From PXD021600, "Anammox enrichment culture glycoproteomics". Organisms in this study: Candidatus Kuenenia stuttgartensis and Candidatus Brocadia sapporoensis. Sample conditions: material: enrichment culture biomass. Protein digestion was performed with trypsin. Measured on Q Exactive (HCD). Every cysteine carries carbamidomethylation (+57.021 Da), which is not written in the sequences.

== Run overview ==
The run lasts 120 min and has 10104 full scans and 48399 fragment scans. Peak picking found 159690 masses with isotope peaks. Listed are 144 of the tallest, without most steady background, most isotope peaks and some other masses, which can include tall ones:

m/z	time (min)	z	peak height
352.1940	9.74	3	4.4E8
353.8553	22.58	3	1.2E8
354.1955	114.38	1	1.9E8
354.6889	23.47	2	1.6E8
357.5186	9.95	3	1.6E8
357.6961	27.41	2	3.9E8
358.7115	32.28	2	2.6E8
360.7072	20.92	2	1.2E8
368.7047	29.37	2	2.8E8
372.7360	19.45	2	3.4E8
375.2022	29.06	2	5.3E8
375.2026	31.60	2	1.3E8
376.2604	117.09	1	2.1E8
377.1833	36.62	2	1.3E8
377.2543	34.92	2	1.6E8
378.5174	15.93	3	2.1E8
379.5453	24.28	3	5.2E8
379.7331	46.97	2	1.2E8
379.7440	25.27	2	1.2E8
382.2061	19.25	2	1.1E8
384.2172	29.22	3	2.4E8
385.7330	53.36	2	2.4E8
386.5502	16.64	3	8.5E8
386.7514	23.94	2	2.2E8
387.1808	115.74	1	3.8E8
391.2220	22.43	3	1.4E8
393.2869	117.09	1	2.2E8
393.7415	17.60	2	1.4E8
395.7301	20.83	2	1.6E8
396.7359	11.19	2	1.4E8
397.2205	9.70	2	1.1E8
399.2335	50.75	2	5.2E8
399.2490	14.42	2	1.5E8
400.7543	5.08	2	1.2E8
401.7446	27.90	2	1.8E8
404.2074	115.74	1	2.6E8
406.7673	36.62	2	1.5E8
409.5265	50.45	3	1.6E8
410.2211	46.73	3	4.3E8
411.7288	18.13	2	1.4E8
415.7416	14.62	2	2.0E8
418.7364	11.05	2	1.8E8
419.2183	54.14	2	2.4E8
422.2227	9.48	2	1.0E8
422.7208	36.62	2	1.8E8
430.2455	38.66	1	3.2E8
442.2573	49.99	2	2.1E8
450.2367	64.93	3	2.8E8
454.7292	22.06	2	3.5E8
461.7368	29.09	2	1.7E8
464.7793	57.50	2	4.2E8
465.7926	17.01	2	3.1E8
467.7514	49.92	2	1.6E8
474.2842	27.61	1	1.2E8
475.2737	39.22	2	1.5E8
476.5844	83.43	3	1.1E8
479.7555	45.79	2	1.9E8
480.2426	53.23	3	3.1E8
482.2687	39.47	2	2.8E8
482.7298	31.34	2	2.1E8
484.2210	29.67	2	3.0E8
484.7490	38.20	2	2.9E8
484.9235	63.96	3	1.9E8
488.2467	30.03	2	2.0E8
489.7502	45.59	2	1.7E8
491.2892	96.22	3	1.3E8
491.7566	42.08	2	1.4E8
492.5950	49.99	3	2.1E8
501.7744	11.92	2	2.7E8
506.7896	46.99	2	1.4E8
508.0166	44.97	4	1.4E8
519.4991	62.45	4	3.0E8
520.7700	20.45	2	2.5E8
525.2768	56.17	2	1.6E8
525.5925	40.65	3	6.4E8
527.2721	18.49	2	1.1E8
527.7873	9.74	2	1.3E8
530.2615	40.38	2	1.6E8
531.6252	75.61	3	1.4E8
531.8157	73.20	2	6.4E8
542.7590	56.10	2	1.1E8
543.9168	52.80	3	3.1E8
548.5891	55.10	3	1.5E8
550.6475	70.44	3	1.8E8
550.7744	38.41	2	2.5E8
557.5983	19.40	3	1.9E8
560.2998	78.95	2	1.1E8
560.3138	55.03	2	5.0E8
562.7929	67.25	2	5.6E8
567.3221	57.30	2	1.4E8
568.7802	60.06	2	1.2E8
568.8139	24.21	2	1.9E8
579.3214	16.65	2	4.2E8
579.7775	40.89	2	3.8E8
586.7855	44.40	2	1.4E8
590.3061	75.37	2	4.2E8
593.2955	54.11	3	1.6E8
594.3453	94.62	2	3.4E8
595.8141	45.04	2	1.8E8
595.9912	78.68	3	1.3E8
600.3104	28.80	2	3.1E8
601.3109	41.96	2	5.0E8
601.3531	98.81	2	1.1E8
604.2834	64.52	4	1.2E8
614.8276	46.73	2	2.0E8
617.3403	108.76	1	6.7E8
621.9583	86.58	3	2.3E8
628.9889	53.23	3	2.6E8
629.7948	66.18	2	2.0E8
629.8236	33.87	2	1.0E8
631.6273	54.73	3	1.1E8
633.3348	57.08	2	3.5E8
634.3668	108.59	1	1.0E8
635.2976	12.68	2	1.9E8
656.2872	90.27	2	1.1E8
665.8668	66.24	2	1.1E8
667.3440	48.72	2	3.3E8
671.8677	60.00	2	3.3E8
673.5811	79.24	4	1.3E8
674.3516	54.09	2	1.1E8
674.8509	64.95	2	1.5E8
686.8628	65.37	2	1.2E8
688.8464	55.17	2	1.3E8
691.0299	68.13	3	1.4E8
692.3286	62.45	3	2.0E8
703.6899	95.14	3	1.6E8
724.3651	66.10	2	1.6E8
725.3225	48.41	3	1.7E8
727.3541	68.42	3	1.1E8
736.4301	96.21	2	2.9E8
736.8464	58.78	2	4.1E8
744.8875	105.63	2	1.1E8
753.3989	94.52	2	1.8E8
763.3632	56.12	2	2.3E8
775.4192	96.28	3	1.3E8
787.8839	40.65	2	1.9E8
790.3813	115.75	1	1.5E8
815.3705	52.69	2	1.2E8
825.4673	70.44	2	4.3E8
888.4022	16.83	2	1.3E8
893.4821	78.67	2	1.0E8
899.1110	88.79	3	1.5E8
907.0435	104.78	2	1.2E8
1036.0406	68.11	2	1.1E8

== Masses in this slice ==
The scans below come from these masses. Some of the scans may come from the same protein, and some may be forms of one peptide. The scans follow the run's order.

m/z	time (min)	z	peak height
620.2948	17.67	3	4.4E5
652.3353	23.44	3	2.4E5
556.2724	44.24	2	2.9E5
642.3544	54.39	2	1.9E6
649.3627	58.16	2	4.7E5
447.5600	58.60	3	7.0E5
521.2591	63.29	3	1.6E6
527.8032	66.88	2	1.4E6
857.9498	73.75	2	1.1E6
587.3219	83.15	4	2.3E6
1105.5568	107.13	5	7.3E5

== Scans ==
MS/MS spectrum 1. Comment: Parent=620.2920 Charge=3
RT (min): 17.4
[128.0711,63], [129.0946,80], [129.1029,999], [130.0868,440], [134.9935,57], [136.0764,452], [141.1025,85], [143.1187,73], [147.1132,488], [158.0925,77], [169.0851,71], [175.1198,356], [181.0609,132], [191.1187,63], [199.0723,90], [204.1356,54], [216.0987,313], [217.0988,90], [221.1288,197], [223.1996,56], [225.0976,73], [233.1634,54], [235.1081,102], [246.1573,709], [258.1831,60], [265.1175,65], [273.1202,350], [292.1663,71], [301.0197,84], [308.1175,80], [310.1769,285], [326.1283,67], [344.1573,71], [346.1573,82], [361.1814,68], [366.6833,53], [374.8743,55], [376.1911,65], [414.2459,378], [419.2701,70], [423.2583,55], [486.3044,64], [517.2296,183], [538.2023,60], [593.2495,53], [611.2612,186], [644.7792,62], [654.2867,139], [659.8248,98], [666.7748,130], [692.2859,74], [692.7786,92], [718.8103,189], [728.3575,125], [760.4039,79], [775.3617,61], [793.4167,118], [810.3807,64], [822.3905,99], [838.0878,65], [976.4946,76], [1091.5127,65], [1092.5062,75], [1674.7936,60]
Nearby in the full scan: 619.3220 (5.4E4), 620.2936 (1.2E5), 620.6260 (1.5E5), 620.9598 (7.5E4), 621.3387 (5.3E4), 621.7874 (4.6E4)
Peak assignments: 129.1029: y1-H2O; 130.0868: y1-NH3; 136.0764: Imm-Y; 147.1132: y1; 199.0723: b2-NH3; 216.0987: b2; 273.1202: b3; 292.1663: y2-H2O; 310.1769: y2; 326.1283: internal GMH; 423.2583: y3; 654.2867: b12^2; 659.8248: y11^2; 718.8103: b13^2; 728.3575: y12^2; 760.4039: y6; 822.3905: y14^2
Proposed peptide: SQGMHSEADRHAEIYK [secure, 99%]

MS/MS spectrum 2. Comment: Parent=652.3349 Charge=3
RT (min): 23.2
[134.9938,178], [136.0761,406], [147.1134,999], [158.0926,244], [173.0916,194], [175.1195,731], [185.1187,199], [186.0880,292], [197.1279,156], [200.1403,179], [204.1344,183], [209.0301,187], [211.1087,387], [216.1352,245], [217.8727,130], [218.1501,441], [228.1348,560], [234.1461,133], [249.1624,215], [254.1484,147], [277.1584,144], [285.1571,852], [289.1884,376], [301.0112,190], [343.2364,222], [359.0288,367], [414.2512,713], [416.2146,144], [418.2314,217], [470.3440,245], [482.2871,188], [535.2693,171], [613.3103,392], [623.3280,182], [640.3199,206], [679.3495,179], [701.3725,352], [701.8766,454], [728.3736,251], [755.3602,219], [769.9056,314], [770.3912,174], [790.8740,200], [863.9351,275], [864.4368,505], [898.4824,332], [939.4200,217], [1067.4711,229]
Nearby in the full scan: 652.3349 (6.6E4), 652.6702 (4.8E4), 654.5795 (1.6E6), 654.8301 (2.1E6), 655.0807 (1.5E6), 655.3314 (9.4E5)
Peak assignments: 147.1134: y1; 200.1403: a2; 211.1087: b2-NH3; 218.1501: y2; 228.1348: b2; 285.1571: b3; 289.1884: y3; 418.2314: y4; 701.3725: y13^2; 701.8766: y13^2 isotope; 769.9056: y14^2; 863.9351: y16^2; 864.4368: y16^2 isotope
Proposed peptide: VQGMHGTSRPDKEIEAAK selected as M+1 [probable, 90%]

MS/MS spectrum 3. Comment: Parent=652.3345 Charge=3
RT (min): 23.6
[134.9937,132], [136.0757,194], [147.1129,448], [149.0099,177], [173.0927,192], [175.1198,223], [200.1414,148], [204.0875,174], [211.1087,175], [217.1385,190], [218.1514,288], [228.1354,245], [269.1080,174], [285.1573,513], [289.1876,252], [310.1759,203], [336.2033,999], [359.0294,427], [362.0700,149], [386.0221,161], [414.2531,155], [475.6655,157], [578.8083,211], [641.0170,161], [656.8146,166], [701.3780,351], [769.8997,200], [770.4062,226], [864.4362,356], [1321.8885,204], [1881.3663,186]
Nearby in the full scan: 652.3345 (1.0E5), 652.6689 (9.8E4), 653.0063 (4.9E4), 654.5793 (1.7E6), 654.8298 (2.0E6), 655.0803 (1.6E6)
Peak assignments: 147.1129: y1; 200.1414: a2; 211.1087: b2-NH3; 218.1514: y2; 228.1354: b2; 285.1573: b3; 289.1876: y3; 701.3780: y13^2; 769.8997: y14^2; 770.4062: y14^2 isotope
Proposed peptide: VQGMHGTSRPDKEIEAAK selected as M+1 [probable, 90%]

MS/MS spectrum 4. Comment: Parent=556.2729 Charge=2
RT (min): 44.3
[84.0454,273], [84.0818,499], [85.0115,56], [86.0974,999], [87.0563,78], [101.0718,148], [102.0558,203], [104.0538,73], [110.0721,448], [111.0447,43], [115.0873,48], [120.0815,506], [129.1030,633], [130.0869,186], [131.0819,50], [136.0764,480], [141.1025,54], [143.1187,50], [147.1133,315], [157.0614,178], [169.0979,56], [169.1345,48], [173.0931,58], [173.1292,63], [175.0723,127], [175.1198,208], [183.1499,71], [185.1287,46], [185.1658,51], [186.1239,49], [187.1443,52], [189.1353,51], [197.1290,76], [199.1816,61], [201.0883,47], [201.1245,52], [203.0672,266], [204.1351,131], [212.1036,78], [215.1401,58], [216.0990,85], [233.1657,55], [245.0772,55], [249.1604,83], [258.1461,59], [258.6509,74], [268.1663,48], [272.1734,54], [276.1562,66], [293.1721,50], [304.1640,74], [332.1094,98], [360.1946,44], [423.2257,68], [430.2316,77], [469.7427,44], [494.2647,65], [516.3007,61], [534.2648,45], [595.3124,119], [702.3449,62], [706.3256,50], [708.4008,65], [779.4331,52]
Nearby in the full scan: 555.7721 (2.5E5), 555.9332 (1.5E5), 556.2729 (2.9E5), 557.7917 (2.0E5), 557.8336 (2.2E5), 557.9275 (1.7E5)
Peak assignments: 84.0454: Imm-E-H2O; 84.0818: Imm-K-NH3; 86.0974: Imm-L/I; 102.0558: Imm-E; 120.0815: Imm-F; 129.1030: y1-H2O; 130.0869: y1-NH3; 147.1133: y1; 175.0723: a2; 203.0672: b2; 258.1461: y2-H2O; 276.1562: y2; 332.1094: b3; 423.2257: y3; 494.2647: y4; 595.3124: y5; 708.4008: y6; 779.4331: y7
Proposed peptide: SDEAITAFEK selected as M+1 [secure, 99%]

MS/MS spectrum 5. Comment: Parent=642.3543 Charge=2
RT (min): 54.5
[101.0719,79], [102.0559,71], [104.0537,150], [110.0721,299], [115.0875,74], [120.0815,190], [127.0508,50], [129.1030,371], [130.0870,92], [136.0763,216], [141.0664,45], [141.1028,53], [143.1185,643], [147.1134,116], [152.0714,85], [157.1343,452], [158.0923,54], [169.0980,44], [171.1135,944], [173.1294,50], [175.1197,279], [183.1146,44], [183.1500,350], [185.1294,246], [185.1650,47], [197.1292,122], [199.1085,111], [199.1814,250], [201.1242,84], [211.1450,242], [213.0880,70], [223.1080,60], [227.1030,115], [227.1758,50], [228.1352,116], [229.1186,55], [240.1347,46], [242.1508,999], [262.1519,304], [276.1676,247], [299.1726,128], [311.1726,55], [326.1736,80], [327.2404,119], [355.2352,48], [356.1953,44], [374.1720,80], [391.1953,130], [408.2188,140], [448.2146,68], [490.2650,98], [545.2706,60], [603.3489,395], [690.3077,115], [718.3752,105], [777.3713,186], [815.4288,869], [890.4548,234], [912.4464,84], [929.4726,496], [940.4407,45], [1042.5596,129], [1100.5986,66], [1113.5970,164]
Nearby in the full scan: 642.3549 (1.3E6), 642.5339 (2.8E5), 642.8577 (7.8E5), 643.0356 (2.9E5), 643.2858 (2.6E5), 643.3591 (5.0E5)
Peak assignments: 102.0559: Imm-E; 143.1185: a2; 157.1343: internal AI-CO; 158.0923: y1-NH3; 171.1135: b2; 175.1197: y1; 185.1294: internal AI; 201.1242: internal DL-CO; 213.0880: internal PD; 228.1352: internal IN; 229.1186: internal DL; 242.1508: b3; 262.1519: y2; 299.1726: internal AIN; 326.1736: internal PDL; 327.2404: a4; 355.2352: b4; 374.1720: y3-NH3; 391.1953: y3; 408.2188: y7^2; 490.2650: y4; 603.3489: y5; 718.3752: y6; 815.4288: y7; 912.4464: y8-NH3; 929.4726: y8; 1042.5596: y9; 1113.5970: y10
Proposed peptide: AVAINPDLVESR [secure, 99%]

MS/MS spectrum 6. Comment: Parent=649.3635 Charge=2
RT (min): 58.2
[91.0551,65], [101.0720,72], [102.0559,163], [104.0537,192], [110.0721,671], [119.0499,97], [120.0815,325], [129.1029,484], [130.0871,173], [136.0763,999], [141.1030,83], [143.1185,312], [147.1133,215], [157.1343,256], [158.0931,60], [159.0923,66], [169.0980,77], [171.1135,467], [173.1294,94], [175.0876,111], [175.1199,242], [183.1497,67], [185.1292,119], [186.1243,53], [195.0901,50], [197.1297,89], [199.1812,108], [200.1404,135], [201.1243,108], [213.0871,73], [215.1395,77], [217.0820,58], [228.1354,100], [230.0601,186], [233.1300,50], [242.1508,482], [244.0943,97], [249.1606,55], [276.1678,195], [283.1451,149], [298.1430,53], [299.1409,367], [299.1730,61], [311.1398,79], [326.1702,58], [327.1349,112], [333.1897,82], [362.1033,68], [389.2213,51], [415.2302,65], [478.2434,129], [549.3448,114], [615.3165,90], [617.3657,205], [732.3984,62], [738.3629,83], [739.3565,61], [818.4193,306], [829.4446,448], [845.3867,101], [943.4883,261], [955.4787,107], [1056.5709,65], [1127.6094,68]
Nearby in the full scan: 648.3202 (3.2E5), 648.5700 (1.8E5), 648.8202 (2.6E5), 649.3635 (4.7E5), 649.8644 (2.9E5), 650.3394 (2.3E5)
Against scan 5, this peptide measures about 14.02 Da heavier. The peaks in common include scan 5's b2, b3 and y1. Moved by the same mass, divided by the ion's charge: that scan's y5 to 617.3657, y6 to 732.3984, y7 to 829.4446, y7^2 to 415.2302, y8 to 943.4883.
Peak assignments: 143.1185: a2; 158.0931: y1-NH3; 171.1135: b2; 175.1199: y1; 242.1508: b3; 299.1730: internal AIN; 326.1702: internal PDL; 415.2302: y7^2; 617.3657: y5; 732.3984: y6; 829.4446: y7; 943.4883: y8; 1056.5709: y9; 1127.6094: y10
Proposed peptide: AVAINPDLVE[Methyl]SR [uncertain, 50%]

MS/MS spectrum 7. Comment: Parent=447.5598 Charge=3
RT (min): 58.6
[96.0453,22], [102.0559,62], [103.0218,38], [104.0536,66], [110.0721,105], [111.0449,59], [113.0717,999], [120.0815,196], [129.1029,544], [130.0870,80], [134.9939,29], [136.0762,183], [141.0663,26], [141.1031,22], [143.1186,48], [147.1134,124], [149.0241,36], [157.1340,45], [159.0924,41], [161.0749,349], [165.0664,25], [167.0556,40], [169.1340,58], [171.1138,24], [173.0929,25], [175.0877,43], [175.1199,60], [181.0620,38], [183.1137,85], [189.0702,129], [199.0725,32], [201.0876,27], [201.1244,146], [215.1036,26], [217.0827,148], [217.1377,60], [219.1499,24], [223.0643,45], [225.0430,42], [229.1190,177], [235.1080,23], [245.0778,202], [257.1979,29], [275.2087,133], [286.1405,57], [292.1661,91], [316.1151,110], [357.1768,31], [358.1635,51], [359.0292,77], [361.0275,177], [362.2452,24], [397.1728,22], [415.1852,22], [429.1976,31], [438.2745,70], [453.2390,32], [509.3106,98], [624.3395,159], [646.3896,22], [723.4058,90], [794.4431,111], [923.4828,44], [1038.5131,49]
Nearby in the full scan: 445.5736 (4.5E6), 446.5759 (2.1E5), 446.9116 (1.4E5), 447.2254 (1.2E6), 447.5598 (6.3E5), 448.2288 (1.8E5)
Peak assignments: 102.0559: Imm-E; 104.0536: Imm-M; 129.1029: y1-H2O; 130.0870: y1-NH3; 136.0762: Imm-Y; 147.1134: y1; 161.0749: a2; 189.0702: b2; 257.1979: y2-H2O; 275.2087: y2; 286.1405: internal AVD; 316.1151: internal DEA; 357.1768: internal AVDA; 358.1635: internal LDE; 415.1852: internal DEAV; 429.1976: internal LDEA; 438.2745: y3; 453.2390: y8-H2O^2; 509.3106: y4; 624.3395: y5; 723.4058: y6; 794.4431: y7; 923.4828: y8; 1038.5131: y9
Proposed peptide: GMLDEAVDAYKK selected as M+1 [secure, 99%]

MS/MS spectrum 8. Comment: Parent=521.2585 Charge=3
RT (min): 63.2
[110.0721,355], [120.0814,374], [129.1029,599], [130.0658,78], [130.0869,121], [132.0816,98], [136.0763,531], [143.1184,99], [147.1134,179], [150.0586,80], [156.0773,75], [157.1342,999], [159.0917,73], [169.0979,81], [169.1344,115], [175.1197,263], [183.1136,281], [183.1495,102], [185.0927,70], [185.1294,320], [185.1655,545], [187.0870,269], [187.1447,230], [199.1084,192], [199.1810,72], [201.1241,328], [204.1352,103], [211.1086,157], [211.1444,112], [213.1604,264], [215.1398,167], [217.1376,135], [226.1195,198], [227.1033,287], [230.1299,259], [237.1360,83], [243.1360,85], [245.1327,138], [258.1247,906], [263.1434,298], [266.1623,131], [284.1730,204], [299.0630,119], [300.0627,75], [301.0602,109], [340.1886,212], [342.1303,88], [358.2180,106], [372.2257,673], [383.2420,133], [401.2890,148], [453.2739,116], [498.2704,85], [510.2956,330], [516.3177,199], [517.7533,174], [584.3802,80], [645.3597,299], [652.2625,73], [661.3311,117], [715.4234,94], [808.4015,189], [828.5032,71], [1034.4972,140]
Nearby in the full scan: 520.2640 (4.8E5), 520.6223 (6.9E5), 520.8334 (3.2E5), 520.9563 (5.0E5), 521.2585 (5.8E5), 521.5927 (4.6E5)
Peak assignments: 110.0721: Imm-H; 120.0814: Imm-F; 129.1029: y1-H2O; 130.0869: y1-NH3; 136.0763: Imm-Y; 147.1134: y1; 157.1342: a2; 185.1294: b2; 266.1623: y2-H2O; 284.1730: y2; 342.1303: internal DPE; 383.2420: y3; 498.2704: y4; 517.7533: y8^2; 652.2625: internal PEFYD; 661.3311: y5; 808.4015: y6; 1034.4972: y8
Proposed peptide: ALEVDPEFYDVHK [secure, 99%]

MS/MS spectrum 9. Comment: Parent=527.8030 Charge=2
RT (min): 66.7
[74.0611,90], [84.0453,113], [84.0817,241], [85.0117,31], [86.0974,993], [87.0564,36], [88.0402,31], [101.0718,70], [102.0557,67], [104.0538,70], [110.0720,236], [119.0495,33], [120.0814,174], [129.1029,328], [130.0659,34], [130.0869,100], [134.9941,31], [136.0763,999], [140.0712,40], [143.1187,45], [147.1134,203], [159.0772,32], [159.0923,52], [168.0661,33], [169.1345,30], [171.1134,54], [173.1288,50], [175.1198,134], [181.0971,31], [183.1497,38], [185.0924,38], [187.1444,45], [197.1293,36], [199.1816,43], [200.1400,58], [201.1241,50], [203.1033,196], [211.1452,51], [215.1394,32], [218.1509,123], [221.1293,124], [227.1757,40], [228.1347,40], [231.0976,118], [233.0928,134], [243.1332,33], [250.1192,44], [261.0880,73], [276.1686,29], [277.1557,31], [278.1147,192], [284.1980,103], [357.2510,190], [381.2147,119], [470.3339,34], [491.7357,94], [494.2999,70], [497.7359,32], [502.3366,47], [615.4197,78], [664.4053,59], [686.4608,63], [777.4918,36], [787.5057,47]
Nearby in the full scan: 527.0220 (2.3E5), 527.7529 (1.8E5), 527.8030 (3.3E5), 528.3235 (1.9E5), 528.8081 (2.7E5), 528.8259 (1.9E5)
Peak assignments: 84.0817: Imm-K-NH3; 86.0974: Imm-L/I; 87.0564: Imm-N; 129.1029: y1-H2O; 130.0869: y1-NH3; 136.0763: Imm-Y; 143.1187: internal LG-CO; 147.1134: y1; 171.1134: internal LG; 199.1816: internal IL-CO; 200.1400: y2-H2O; 201.1241: y2-NH3; 218.1509: y2; 227.1757: internal IL; 228.1347: internal NL; 250.1192: a2; 261.0880: b2-NH3; 277.1557: internal LY; 278.1147: b2; 284.1980: internal LGI; 381.2147: y3; 494.2999: y4; 664.4053: y6; 777.4918: y7
Proposed peptide: YNLGILYAK [secure, 99%]

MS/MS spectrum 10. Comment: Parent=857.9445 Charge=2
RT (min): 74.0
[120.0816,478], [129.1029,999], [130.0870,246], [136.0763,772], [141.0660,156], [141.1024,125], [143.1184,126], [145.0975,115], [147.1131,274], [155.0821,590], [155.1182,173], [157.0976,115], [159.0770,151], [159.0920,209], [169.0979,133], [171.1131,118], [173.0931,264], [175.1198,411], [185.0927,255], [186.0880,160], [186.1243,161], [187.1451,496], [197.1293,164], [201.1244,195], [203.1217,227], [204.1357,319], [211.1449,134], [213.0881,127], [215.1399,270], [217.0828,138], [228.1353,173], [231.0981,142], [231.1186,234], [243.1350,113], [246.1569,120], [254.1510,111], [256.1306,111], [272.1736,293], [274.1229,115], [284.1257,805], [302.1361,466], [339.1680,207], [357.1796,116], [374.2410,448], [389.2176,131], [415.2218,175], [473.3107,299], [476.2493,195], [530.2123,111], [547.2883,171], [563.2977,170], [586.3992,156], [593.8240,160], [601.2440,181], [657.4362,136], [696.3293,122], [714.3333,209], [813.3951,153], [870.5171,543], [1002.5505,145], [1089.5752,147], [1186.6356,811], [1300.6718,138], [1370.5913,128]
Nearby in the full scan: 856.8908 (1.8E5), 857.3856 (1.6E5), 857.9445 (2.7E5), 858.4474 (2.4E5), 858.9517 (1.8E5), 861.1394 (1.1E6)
Peak assignments: 129.1029: y1-H2O; 130.0870: y1-NH3; 145.0975: a2; 147.1131: y1; 155.0821: b2-H2O; 173.0931: b2; 186.1243: y2-H2O; 204.1357: y2; 228.1353: internal GLG; 284.1257: b3-H2O; 302.1361: b3; 339.1680: internal ELN-H2O; 357.1796: internal ELN; 374.2410: y4; 415.2218: b4; 473.3107: y5; 530.2123: internal PSSEE; 586.3992: y6; 593.8240: y12^2; 657.4362: y7; 696.3293: b7-NH3; 1002.5505: y10; 1089.5752: y11; 1186.6356: y12; 1300.6718: y13
Proposed peptide: ATELNPSSEEALVGLGK [probable, 90%]

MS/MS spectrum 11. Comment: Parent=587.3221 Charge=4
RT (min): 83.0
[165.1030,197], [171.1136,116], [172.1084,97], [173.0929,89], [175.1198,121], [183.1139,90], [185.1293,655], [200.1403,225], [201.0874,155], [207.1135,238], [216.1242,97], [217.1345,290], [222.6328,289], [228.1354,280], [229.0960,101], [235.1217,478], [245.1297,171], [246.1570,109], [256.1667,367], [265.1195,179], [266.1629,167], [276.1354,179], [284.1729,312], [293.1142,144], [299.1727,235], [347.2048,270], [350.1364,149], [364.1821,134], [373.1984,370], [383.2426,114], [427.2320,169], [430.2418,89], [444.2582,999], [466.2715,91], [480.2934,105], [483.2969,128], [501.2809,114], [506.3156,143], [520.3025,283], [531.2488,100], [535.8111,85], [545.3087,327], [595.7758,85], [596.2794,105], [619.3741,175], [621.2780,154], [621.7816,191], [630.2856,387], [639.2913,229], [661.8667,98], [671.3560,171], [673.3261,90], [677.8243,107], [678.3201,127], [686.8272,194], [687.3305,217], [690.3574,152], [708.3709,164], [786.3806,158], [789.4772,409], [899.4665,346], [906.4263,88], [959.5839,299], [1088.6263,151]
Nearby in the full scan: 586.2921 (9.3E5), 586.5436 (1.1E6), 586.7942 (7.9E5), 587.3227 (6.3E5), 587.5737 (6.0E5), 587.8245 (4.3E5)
Peak assignments: 185.1293: b2; 228.1354: internal GLG; 256.1667: b3; 266.1629: y2-H2O; 284.1729: y2; 299.1727: internal AIN; 350.1364: internal YEG; 383.2426: y3; 466.2715: b5-NH3; 480.2934: y9^2; 483.2969: b5; 520.3025: y4; 535.8111: y10-H2O^2; 619.3741: y5; 661.8667: y12^2; 789.4772: y7; 959.5839: y9; 1088.6263: y10
Proposed peptide: ALAININNAEAYEGLGLVHVHK [secure, 99%]

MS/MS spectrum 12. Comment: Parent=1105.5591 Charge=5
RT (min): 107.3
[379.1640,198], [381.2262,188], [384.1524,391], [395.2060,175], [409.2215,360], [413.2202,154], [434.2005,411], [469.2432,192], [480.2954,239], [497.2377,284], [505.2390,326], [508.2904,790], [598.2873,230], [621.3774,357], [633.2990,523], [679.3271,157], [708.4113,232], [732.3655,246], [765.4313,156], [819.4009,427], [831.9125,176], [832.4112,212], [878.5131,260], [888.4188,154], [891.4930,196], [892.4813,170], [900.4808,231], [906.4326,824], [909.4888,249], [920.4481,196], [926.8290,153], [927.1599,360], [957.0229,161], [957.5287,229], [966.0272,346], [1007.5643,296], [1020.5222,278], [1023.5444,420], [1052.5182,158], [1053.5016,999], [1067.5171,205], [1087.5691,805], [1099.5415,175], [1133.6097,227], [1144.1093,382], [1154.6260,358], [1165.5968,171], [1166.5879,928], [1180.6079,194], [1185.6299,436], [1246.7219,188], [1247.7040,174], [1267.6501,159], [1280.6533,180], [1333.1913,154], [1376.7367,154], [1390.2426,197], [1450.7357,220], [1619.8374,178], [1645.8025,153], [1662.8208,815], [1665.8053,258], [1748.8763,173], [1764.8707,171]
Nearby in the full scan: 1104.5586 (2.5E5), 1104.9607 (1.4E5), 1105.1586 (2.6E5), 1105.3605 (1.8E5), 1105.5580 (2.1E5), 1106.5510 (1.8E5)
Peak assignments: no assignments
Proposed peptide: no peptide assigned

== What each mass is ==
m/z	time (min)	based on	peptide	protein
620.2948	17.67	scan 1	SQGMHSEADRHAEIYK	Similar to Tpr region of human peroxisomal targeting signal-1 receptor Pex5 (Q1PYD6)
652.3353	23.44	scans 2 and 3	VQGMHGTSRPDKEIEAAK selected as M+1	Similar to Tpr region of human peroxisomal targeting signal-1 receptor Pex5 (Q1PYD6)
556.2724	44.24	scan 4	SDEAITAFEK selected as M+1	Similar to Tpr region of human peroxisomal targeting signal-1 receptor Pex5 (Q1PYD6)
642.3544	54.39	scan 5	AVAINPDLVESR	Similar to Tpr region of human peroxisomal targeting signal-1 receptor Pex5 (Q1PYD6)
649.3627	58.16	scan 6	AVAINPDLVE[Methyl]SR (uncertain)	Similar to Tpr region of human peroxisomal targeting signal-1 receptor Pex5 (Q1PYD6), if the peptide is right
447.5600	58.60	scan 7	GMLDEAVDAYKK selected as M+1	Similar to Tpr region of human peroxisomal targeting signal-1 receptor Pex5 (Q1PYD6)
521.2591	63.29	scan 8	ALEVDPEFYDVHK	Similar to Tpr region of human peroxisomal targeting signal-1 receptor Pex5 (Q1PYD6)
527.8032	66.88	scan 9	YNLGILYAK	Similar to Tpr region of human peroxisomal targeting signal-1 receptor Pex5 (Q1PYD6)
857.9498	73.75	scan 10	ATELNPSSEEALVGLGK	Similar to Tpr region of human peroxisomal targeting signal-1 receptor Pex5 (Q1PYD6)
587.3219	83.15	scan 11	ALAININNAEAYEGLGLVHVHK	Similar to Tpr region of human peroxisomal targeting signal-1 receptor Pex5 (Q1PYD6)
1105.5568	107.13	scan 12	unlabelled	-

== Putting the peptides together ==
- Scans 1, 2, 3, 4, 5, 7, 8, 9, 10 and 11: 9 peptides of Similar to Tpr region of human peroxisomal targeting signal-1 receptor Pex5 (KsCSTR_11710, Q1PYD6, Kuenenia stuttgartiensis). These scans cover residues 47-64, 88-116, 124-155, 168-188, 270-282 and 290-305 of its 312 residues. Scan 6 may belong here too.